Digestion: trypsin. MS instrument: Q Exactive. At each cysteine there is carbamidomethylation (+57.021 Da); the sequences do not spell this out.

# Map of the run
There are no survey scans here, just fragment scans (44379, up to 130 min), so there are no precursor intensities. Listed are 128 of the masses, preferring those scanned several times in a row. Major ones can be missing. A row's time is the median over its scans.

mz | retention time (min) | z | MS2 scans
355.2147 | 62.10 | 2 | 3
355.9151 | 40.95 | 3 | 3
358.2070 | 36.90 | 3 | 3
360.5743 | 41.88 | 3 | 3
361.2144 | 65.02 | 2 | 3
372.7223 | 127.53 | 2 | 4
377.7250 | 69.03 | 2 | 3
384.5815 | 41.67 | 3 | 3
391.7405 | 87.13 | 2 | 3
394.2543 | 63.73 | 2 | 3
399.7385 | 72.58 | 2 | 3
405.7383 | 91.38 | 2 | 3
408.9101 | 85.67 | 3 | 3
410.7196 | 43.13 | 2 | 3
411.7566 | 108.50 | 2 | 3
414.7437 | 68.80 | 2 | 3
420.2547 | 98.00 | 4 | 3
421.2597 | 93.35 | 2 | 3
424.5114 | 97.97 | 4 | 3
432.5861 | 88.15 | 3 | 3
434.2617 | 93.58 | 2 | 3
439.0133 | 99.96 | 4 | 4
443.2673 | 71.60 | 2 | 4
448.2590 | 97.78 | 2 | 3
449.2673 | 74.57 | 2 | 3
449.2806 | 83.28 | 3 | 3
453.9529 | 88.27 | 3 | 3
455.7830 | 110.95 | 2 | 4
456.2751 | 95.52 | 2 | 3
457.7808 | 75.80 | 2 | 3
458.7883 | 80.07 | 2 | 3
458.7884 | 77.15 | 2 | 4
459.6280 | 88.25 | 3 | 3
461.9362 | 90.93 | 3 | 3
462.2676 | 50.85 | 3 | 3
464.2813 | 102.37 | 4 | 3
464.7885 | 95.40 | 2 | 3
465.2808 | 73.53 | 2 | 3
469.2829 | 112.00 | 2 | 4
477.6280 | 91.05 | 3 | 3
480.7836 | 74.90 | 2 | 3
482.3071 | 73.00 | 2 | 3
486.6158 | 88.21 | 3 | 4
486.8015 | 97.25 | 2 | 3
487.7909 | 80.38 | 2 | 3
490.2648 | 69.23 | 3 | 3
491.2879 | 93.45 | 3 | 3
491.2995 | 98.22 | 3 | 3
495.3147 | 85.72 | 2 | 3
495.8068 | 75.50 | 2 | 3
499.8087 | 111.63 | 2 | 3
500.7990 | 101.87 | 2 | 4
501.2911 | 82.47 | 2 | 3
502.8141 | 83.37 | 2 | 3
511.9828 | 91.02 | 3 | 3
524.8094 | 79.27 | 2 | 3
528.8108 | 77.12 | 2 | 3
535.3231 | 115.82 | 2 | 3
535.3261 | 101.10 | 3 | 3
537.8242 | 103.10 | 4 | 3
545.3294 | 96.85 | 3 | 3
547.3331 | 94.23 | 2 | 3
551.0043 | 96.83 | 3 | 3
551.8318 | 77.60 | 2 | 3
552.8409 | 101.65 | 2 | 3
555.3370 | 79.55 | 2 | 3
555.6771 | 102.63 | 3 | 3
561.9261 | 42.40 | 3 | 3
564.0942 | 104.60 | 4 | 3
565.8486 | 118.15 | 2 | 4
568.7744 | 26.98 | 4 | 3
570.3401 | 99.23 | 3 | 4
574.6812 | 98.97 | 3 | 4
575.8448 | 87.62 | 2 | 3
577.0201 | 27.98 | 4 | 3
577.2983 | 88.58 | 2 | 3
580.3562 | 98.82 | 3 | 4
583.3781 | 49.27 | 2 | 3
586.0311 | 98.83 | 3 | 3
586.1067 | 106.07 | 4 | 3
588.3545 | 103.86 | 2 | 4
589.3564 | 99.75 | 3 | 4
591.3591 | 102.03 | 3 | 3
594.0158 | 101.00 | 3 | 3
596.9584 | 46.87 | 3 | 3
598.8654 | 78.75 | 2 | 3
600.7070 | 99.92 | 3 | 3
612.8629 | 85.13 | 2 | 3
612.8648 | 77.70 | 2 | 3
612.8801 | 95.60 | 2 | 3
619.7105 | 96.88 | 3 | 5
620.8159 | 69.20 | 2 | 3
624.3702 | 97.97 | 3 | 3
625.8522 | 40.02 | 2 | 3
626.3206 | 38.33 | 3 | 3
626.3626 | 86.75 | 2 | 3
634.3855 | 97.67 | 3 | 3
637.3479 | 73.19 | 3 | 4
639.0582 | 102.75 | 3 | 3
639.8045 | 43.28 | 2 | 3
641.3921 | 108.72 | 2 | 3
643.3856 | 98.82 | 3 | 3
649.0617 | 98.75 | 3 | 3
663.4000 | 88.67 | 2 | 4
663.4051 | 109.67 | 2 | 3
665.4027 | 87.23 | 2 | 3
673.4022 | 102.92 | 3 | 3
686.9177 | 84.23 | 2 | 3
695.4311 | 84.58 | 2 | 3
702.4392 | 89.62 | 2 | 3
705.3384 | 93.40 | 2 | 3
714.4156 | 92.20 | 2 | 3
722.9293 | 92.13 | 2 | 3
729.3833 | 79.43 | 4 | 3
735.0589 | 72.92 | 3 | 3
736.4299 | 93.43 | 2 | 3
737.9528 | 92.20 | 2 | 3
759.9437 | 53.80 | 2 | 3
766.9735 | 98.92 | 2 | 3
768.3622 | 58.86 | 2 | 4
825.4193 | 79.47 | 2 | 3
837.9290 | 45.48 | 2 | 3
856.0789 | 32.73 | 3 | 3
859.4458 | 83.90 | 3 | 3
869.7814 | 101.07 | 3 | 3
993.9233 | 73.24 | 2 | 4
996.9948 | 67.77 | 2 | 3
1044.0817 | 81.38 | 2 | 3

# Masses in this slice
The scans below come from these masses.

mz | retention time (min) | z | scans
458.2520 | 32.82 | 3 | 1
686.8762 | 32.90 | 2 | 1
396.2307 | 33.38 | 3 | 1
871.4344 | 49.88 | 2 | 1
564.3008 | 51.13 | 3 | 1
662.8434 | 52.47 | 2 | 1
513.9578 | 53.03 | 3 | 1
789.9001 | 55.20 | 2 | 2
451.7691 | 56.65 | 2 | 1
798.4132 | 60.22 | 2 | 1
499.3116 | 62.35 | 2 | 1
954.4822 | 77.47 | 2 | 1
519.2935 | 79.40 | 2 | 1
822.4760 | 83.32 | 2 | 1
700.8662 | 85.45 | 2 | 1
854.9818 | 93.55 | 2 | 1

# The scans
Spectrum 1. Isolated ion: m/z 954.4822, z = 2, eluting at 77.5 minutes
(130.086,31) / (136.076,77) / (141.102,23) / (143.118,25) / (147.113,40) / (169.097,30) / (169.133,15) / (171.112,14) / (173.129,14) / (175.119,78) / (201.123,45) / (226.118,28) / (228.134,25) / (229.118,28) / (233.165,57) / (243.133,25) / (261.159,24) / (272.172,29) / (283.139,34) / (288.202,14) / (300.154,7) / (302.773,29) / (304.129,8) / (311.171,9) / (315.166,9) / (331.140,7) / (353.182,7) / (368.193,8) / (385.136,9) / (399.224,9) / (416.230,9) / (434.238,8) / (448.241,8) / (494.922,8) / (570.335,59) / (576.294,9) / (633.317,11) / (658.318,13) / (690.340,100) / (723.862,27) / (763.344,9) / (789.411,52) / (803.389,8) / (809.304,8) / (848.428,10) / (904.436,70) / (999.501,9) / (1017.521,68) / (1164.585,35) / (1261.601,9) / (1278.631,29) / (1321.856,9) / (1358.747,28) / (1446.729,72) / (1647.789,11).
Ranked matches: {"LFGGSPANFLDVGGGATAEK": 0.99}
Assigned peaks:
- y1, 147.113
- y4, 448.241
- y6, 576.294
- y7, 633.317
- y8, 690.340
- y9, 789.411
- y10, 904.436
- y11, 1017.521
- y12, 1164.585
- y13, 1278.631
- y15, 1446.729
- y15++, 723.862
- y18, 1647.789
- b2, 261.159
- y1-NH3, 130.086
- y11-H2O, 999.501
- y13-NH3, 1261.601
- a2, 233.165
- PA-CO internal, 141.102
- PA internal, 169.097
- LD-CO internal, 201.123
- LD internal, 229.118
- PAN internal, 283.139
- PANFLD internal, 658.318

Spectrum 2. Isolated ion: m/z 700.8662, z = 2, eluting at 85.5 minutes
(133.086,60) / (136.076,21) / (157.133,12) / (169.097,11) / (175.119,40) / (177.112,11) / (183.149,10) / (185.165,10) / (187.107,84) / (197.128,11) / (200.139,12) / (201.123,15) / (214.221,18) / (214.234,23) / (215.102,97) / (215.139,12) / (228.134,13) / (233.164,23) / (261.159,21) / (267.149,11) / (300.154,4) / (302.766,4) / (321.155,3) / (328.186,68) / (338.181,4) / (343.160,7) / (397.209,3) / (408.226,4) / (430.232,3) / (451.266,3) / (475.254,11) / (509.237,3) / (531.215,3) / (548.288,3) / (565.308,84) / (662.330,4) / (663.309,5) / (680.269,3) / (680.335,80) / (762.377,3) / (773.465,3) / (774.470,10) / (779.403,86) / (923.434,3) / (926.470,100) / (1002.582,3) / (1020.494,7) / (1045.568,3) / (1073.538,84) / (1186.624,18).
Ranked matches: {"DVLFFVDNIYR": 0.99}
Assigned peaks:
- y1, 175.119
- y2, 338.181
- y3, 451.266
- y4, 565.308
- y5, 680.335
- y6, 779.403
- y7, 926.470
- y8, 1073.538
- y9, 1186.624
- b2, 215.102
- b3, 328.186
- b4, 475.254
- y2-NH3, 321.155
- y5-H2O, 662.330
- y5-NH3, 663.309
- y6-NH3, 762.377
- a2, 187.107
- NI-CO internal, 200.139
- NI internal, 228.134
- LF-CO internal, 233.164
- LF internal, 261.159
- DNI internal, 343.160
- LFF internal, 408.226
- FFVD internal, 509.237
- Y immonium, 136.076

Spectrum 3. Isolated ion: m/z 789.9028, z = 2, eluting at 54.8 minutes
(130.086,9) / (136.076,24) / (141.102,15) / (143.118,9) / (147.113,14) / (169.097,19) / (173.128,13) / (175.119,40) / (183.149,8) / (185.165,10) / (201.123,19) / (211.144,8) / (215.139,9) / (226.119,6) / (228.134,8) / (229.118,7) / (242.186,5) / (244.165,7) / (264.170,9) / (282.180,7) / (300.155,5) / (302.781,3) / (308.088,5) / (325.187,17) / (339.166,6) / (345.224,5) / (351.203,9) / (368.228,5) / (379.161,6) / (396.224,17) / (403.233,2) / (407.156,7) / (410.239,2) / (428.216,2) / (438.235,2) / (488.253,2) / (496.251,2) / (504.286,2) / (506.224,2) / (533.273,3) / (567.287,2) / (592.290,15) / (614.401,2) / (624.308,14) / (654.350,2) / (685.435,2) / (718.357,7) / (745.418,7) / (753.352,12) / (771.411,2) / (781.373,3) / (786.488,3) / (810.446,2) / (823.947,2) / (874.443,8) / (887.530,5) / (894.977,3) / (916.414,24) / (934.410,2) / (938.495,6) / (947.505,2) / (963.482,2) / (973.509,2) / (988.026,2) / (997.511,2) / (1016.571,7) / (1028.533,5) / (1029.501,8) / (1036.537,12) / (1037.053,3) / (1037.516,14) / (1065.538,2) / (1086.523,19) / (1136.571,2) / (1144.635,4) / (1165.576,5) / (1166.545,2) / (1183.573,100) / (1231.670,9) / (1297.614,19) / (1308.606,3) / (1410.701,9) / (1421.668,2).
Ranked matches: {"APLNPGLYQ(+0.98)GAYSAR": 0.99}
Assigned peaks:
- y1, 175.119
- y4, 496.251
- y5, 567.287
- y6, 624.308
- y7, 753.352
- y8, 916.414
- y9, 1029.501
- y10, 1086.523
- y11, 1183.573
- y11++, 592.290
- y12, 1297.614
- y13, 1410.701
- b2, 169.097
- b3, 282.180
- b4, 396.224
- y11-NH3, 1166.545
- b3-H2O, 264.170
- b6-NH3, 533.273
- b11-H2O, 1065.538
- a2, 141.102
- a4, 368.228
- PL-CO internal, 183.149
- PL internal, 211.144
- LN internal, 228.134
- PLN internal, 325.187
- GAYS internal, 379.161
- Y immonium, 136.076

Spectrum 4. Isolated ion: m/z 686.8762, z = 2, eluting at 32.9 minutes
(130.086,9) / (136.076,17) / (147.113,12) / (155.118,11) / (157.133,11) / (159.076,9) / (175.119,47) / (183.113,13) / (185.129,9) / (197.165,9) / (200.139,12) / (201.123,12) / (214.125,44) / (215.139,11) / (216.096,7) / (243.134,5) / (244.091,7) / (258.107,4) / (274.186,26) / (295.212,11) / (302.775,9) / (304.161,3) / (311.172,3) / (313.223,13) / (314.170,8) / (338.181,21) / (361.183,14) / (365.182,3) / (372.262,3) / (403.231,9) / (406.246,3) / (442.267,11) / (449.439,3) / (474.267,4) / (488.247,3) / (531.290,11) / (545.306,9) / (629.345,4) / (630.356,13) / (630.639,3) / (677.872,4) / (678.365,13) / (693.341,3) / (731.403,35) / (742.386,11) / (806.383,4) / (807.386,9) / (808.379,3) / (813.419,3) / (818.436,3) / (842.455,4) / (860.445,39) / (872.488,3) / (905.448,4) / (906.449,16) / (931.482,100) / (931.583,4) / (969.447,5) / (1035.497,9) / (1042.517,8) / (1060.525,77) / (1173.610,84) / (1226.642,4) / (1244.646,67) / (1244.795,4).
Ranked matches: {"KALEAETVQEVR": 0.99}
Assigned peaks:
- y1, 175.119
- y2, 274.186
- y3, 403.231
- y4, 531.290
- y5, 630.356
- y6, 731.403
- y7, 860.445
- y8, 931.482
- y9, 1060.525
- y10, 1173.610
- y11, 1244.646
- b2, 200.139
- b3, 313.223
- b4, 442.267
- b8, 842.455
- y9-H2O, 1042.517
- y11-H2O, 1226.642
- b2-NH3, 183.113
- b3-H2O, 295.212
- prec-H2O++, 677.872
- prec-NH3++, 678.365
- AL-CO internal, 157.133
- AL internal, 185.129
- TV internal, 201.123
- LE-CO internal, 215.139
- LE internal, 243.134
- QE internal, 258.107
- ALE internal, 314.170

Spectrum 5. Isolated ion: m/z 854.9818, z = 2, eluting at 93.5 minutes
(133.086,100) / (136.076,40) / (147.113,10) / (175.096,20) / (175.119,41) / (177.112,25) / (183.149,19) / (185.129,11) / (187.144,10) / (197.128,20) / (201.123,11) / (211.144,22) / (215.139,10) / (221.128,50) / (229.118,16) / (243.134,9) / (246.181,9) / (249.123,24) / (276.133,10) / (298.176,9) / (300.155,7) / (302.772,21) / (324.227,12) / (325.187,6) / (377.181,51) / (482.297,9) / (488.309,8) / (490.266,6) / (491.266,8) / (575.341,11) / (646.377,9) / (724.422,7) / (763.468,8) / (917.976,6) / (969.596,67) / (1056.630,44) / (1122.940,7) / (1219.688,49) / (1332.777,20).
Ranked matches: {"TFQLYSPLIASIEVK": 0.99}
Assigned peaks:
- y1, 147.113
- y2, 246.181
- y4, 488.309
- y5, 575.341
- y6, 646.377
- y9, 969.596
- y10, 1056.630
- y11, 1219.688
- y12, 1332.777
- b2, 249.123
- b3, 377.181
- b4, 490.266
- a2, 221.128
- PL-CO internal, 183.149
- IA internal, 185.129
- SI internal, 201.123
- PL internal, 211.144
- IE-CO internal, 215.139
- EV internal, 229.118
- IE internal, 243.134
- FQ internal, 276.133
- SPL internal, 298.176
- PLI internal, 324.227
- PLIAS internal, 482.297
- Y immonium, 136.076

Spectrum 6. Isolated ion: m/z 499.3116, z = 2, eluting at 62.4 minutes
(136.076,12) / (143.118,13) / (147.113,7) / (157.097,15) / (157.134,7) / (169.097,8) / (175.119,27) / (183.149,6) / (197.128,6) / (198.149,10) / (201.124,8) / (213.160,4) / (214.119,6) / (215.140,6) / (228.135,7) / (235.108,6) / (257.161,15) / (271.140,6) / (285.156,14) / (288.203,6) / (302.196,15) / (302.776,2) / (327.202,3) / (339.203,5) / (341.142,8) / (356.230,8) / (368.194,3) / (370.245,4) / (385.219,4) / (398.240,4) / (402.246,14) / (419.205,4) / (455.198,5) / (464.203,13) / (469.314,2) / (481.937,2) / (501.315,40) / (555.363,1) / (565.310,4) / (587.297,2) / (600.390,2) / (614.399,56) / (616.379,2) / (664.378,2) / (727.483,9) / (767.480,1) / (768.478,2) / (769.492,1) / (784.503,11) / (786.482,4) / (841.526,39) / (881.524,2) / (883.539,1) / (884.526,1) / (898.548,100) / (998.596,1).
Ranked matches: {"VGGGLLVNLR": 0.99}
Assigned peaks:
- y1, 175.119
- y2, 288.203
- y3, 402.246
- y4, 501.315
- y5, 614.399
- y6, 727.483
- y7, 784.503
- y8, 841.526
- y9, 898.548
- b2, 157.097
- b3, 214.119
- b4, 271.140
- y3-NH3, 385.219
- y7-NH3, 767.480
- y9-NH3, 881.524
- LV internal, 213.160
- NL internal, 228.135
- GGGL internal, 285.156
- LVN internal, 327.202

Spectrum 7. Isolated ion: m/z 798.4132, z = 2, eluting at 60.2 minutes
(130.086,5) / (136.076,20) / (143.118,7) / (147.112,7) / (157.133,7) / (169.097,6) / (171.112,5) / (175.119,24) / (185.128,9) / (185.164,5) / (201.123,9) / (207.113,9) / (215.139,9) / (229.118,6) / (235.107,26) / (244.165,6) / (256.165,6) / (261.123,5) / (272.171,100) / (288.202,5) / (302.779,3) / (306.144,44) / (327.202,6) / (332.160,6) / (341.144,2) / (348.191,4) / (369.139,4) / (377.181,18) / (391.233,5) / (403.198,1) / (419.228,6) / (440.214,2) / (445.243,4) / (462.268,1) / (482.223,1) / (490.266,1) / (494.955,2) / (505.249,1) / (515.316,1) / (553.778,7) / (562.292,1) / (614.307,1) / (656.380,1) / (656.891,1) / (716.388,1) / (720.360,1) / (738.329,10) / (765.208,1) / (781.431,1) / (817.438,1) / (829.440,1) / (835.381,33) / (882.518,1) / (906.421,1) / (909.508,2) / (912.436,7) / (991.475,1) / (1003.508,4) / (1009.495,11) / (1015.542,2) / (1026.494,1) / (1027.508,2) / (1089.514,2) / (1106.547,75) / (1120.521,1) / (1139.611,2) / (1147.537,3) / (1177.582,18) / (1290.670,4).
Ranked matches: {"AYAIAPPPLAEDDPR": 0.90}
Assigned peaks:
- y1, 175.119
- y2, 272.171
- y8, 912.436
- y9, 1009.495
- y9++, 505.249
- y10, 1106.547
- y10++, 553.778
- y11, 1177.582
- y12, 1290.670
- b2, 235.107
- b3, 306.144
- b4, 419.228
- b5, 490.266
- b8, 781.431
- y9-H2O, 991.475
- y10-NH3, 1089.514
- a2, 207.113
- a4, 391.233
- a5, 462.268
- AI-CO internal, 157.133
- AP internal, 169.097
- AI internal, 185.128
- AIA internal, 256.165
- YAI internal, 348.191
- Y immonium, 136.076

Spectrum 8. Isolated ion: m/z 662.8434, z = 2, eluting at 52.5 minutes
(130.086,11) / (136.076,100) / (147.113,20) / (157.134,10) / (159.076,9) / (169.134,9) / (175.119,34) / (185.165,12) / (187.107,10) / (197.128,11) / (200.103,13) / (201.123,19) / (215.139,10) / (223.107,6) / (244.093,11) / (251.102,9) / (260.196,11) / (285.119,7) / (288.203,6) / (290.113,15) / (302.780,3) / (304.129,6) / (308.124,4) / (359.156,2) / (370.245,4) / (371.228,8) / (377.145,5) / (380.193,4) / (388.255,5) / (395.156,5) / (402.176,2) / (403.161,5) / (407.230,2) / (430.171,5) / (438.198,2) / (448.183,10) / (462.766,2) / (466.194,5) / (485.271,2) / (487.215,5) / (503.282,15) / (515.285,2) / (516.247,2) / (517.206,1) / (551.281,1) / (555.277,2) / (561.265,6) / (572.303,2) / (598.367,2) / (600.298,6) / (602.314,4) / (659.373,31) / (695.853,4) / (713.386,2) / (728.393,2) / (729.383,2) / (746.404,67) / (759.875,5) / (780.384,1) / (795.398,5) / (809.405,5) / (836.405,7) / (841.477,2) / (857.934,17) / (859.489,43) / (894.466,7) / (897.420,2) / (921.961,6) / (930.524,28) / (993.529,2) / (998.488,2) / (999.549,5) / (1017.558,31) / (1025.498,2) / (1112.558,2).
Ranked matches: {"GSYSALSGVDQLK": 0.99}
Assigned peaks:
- y1, 147.113
- y2, 260.196
- y3, 388.255
- y4, 503.282
- y6, 659.373
- y7, 746.404
- y8, 859.489
- y9, 930.524
- y10, 1017.558
- b3, 308.124
- b4, 395.156
- b5, 466.194
- y1-NH3, 130.086
- y3-H2O, 370.245
- y3-NH3, 371.228
- y4-H2O, 485.271
- y7-H2O, 728.393
- y7-NH3, 729.383
- y8-H2O, 841.477
- y10-H2O, 999.549
- b3-H2O, 290.113
- b4-H2O, 377.145
- b5-H2O, 448.183
- b6-H2O, 561.265
- a5, 438.198
- SA internal, 159.076
- LS internal, 201.123
- SY-CO internal, 223.107
- DQ internal, 244.093
- SY internal, 251.102
- SGVD internal, 359.156
- Y immonium, 136.076

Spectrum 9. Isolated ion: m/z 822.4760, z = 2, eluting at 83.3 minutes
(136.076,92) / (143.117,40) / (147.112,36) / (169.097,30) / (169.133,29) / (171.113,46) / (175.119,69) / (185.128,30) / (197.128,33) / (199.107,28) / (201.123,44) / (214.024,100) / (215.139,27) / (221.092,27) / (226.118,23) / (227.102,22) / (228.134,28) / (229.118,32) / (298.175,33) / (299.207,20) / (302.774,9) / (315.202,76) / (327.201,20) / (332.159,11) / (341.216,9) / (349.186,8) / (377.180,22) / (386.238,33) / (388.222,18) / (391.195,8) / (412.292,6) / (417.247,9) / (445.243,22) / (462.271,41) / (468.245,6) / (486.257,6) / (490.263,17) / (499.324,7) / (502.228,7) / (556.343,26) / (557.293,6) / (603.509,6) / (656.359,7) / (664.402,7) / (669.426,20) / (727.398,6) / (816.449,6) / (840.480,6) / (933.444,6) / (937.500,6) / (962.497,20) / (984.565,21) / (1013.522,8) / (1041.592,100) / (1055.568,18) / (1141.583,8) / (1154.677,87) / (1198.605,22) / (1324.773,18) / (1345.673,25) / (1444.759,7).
Ranked matches: {"YGVGILGSEVIGLAPAK": 0.99}
Assigned peaks:
- y1, 147.112
- y3, 315.202
- y4, 386.238
- y5, 499.324
- y6, 556.343
- y7, 669.426
- y10, 984.565
- y11, 1041.592
- y12, 1154.677
- y14, 1324.773
- b2, 221.092
- b4, 377.180
- b5, 490.263
- y2-NH3, 201.123
- y3-NH3, 298.175
- a4, 349.186
- a5, 462.271
- GI-CO internal, 143.117
- AP internal, 169.097
- GI internal, 171.113
- LA internal, 185.128
- EV internal, 229.118
- GVGI internal, 327.201
- GILG internal, 341.216
- Y immonium, 136.076

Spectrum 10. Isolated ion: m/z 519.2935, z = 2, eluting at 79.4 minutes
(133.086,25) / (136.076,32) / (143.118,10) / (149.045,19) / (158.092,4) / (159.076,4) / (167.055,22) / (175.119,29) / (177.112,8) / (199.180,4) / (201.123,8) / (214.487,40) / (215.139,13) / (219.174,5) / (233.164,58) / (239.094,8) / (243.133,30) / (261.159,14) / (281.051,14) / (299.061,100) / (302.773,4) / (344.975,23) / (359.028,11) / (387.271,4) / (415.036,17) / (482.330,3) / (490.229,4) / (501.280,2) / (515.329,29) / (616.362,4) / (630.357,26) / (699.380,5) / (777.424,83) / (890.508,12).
Ranked matches: {"FLFDQVLR": 0.99}
Assigned peaks:
- y1, 175.119
- y3, 387.271
- y4, 515.329
- y5, 630.357
- y6, 777.424
- y7, 890.508
- b2, 261.159
- y1-NH3, 158.092
- a2, 233.164
- FDQV internal, 490.229

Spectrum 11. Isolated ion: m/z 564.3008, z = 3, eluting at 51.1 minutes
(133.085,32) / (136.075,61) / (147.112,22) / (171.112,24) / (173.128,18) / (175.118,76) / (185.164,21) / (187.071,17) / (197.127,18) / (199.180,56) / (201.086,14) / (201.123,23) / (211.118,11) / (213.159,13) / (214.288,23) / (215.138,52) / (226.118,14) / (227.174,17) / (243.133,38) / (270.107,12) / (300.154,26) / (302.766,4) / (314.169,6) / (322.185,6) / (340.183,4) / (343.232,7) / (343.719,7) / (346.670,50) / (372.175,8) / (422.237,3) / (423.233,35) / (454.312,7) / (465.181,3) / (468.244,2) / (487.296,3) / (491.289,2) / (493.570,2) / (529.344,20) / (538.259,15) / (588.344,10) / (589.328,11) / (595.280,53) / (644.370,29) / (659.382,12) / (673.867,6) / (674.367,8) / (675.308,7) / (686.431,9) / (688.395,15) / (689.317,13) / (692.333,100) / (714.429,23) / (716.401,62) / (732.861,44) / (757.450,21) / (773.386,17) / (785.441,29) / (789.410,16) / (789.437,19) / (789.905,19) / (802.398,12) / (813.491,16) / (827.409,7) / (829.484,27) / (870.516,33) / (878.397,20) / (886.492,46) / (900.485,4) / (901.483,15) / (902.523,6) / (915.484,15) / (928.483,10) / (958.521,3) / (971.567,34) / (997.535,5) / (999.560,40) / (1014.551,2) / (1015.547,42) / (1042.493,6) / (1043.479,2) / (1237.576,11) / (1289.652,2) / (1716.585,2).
Ranked matches: {"IIARPYVGEPGN(+0.98)FTR": 0.98}
Assigned peaks:
- y1, 175.118
- y3, 423.233
- y4, 538.259
- y5, 595.280
- y6, 692.333
- y6++, 346.670
- y8, 878.397
- y11, 1237.576
- y13++, 732.861
- y14++, 789.410
- b2, 227.174
- b4, 454.312
- b6, 714.429
- b7, 813.491
- b8, 870.516
- b9, 999.560
- y6-NH3, 675.308
- a2, 199.180
- a6, 686.431
- a9, 971.567
- GE internal, 187.071
- PGN(+0.98) internal, 270.107
- Y immonium, 136.075
- y14++ 13C, 789.905

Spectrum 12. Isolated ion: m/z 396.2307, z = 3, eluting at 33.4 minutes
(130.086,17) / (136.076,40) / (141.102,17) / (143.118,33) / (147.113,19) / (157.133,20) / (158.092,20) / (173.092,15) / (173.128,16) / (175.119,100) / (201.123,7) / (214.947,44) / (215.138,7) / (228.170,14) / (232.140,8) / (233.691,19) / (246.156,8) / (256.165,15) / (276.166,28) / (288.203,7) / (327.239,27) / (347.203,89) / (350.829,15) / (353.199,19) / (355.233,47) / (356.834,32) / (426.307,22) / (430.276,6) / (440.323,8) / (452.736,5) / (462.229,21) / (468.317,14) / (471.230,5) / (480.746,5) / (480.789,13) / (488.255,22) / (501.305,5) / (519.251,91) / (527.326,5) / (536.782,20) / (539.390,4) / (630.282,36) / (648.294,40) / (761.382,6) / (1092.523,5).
Ranked matches: {"VKVVIEGDATR": 0.99}
Assigned peaks:
- y1, 175.119
- y2, 276.166
- y3, 347.203
- y4, 462.229
- y5, 519.251
- y6, 648.294
- y7, 761.382
- b2, 228.170
- b3, 327.239
- b4, 426.307
- b5, 539.390
- y1-NH3, 158.092
- y6-H2O, 630.282
- AT internal, 173.092
- KVVI internal, 440.323

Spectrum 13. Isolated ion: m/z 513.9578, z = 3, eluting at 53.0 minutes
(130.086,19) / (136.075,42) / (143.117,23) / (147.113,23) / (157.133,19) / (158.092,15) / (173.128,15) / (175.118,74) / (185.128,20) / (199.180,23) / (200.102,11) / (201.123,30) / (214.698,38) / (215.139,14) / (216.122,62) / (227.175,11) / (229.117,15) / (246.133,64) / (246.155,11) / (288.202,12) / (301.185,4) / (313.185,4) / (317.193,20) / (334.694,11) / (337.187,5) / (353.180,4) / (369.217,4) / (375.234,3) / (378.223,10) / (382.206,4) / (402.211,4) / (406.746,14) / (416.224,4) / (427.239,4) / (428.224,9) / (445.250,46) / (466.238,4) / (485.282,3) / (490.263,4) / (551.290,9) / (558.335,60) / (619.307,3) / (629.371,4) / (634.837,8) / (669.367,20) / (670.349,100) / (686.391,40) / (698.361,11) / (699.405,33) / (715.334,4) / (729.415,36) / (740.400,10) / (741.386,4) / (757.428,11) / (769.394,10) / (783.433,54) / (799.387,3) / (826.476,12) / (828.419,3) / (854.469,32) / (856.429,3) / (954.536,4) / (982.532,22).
Ranked matches: {"ALRDVDLAQLQAAR": 0.99}
Assigned peaks:
- y1, 175.118
- y2, 246.155
- y3, 317.193
- y4, 445.250
- y5, 558.335
- y6, 686.391
- y7, 757.428
- b2, 185.128
- b6, 670.349
- b7, 783.433
- b8, 854.469
- b9, 982.532
- y1-NH3, 158.092
- y4-H2O, 427.239
- y4-NH3, 428.224
- y6-NH3, 669.367
- y7-NH3, 740.400
- a2, 157.133
- a8, 826.476
- a9, 954.536
- AQ internal, 200.102
- DL-CO internal, 201.123
- DL internal, 229.117
- LAQ internal, 313.185

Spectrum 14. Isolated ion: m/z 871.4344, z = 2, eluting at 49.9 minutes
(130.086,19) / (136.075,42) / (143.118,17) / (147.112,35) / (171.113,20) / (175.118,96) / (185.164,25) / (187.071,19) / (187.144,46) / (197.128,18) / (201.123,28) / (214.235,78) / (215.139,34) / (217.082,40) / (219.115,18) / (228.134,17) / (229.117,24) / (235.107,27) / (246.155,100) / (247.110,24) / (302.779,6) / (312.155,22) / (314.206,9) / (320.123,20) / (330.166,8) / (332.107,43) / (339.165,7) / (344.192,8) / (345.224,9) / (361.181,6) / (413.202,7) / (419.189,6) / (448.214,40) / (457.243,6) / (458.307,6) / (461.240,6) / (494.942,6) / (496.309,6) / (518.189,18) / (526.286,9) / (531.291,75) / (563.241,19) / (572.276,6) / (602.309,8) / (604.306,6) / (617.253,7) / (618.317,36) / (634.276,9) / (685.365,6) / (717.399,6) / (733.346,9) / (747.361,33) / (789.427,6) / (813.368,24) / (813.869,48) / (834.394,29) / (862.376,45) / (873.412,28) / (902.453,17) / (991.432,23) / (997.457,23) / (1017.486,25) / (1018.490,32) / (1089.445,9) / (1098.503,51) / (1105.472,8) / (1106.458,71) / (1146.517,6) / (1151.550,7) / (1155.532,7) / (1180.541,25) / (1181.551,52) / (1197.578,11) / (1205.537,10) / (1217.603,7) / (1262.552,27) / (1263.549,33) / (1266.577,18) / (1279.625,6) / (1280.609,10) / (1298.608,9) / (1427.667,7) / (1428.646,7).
Ranked matches: {"TIVETVTYTDGVETGR picked at isotope +1": 0.99}
Assigned peaks:
- y1, 175.118
- y6, 618.317
- y7, 733.346
- y8, 834.394
- y9, 997.457
- y10, 1098.503
- y11, 1197.578
- y12, 1298.608
- y13, 1427.667
- b2, 215.139
- b3, 314.206
- b12, 1279.625
- y11-NH3, 1180.541
- y12-H2O, 1280.609
- b2-H2O, 197.128
- b5-H2O, 526.286
- a2, 187.144
- VET-H2O internal, 312.155
- VET internal, 330.166
- Y immonium, 136.075
- y11-NH3 13C, 1181.551

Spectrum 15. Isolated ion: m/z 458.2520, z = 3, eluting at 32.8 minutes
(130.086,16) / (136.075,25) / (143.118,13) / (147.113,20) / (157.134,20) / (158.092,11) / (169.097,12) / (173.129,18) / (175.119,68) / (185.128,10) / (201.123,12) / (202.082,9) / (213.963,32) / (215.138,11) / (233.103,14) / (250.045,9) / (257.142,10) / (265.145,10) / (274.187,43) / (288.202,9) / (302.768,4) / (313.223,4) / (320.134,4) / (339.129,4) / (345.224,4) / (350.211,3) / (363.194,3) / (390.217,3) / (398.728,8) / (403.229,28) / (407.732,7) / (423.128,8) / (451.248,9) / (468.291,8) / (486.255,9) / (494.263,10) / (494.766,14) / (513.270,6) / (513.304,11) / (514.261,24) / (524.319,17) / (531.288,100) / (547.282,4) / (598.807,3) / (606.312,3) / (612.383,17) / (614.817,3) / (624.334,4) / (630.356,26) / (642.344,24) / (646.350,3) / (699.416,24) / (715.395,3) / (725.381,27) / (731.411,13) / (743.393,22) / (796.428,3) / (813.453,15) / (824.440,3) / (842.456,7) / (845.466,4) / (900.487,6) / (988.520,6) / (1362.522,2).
Same neutral mass as scan 4, in a different charge state and at about the same time. The peaks in common include scan 4's b3, b8, y1, y2, y3, y4 and y5.
Ranked matches: {"KALEAETVQEVR": 0.99}
Assigned peaks:
- y1, 175.119
- y2, 274.187
- y3, 403.229
- y4, 531.288
- y5, 630.356
- b3, 313.223
- b5, 513.304
- b6, 642.344
- b7, 743.393
- b8, 842.456
- y1-NH3, 158.092
- y4-NH3, 514.261
- y4-H2O++, 257.142
- b6-H2O, 624.334
- b7-H2O, 725.381
- b7-H2O++, 363.194
- a7, 715.395
- AL-CO internal, 157.134
- TV-CO internal, 173.129
- AL internal, 185.128
- TV internal, 201.123

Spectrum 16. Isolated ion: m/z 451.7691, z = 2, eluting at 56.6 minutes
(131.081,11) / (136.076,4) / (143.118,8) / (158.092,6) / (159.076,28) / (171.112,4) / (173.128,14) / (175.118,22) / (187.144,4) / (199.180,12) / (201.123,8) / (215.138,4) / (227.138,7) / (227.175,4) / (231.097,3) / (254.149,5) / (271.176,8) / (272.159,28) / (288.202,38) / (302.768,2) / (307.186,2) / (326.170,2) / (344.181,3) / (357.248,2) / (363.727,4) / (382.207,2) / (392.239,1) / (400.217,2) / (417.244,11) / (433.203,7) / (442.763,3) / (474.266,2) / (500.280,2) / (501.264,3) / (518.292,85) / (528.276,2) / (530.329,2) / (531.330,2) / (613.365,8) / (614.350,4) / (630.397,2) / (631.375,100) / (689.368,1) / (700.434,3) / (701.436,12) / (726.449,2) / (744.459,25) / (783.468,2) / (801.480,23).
Ranked matches: {"TGLLTELR": 0.99}
Assigned peaks:
- y1, 175.118
- y2, 288.202
- y3, 417.244
- y4, 518.292
- y5, 631.375
- y6, 744.459
- y7, 801.480
- b2, 159.076
- b3, 272.159
- y1-NH3, 158.092
- y2-NH3, 271.176
- y3-NH3, 400.217
- y4-H2O, 500.280
- y4-NH3, 501.264
- y5-H2O, 613.365
- y5-NH3, 614.350
- y5-H2O++, 307.186
- y6-H2O, 726.449
- y6-H2O++, 363.727
- y7-H2O, 783.468
- y7-H2O++, 392.239
- b3-H2O, 254.149
- a2, 131.081
- prec-H2O++, 442.763
- GL-CO internal, 143.118
- GL internal, 171.112
- LT-CO internal, 187.144
- LL-CO internal, 199.180
- LT internal, 215.138
- LL internal, 227.175
- TE internal, 231.097
- LTE-H2O internal, 326.170
- LTE internal, 344.181

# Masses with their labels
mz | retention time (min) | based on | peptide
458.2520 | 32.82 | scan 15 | KALEAETVQEVR
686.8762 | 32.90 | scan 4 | KALEAETVQEVR
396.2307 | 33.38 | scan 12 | VKVVIEGDATR
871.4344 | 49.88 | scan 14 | TIVETVTYTDGVETGR picked at isotope +1
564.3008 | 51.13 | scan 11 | IIARPYVGEPGN(+0.98)FTR
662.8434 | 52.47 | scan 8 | GSYSALSGVDQLK
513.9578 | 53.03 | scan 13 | ALRDVDLAQLQAAR
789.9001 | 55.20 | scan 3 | APLNPGLYQ(+0.98)GAYSAR
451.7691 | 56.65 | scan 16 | TGLLTELR
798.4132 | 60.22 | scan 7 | AYAIAPPPLAEDDPR
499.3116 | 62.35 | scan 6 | VGGGLLVNLR
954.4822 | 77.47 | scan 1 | LFGGSPANFLDVGGGATAEK
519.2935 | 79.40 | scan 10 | FLFDQVLR
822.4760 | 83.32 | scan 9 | YGVGILGSEVIGLAPAK
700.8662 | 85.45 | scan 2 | DVLFFVDNIYR
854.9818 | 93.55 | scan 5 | TFQLYSPLIASIEVK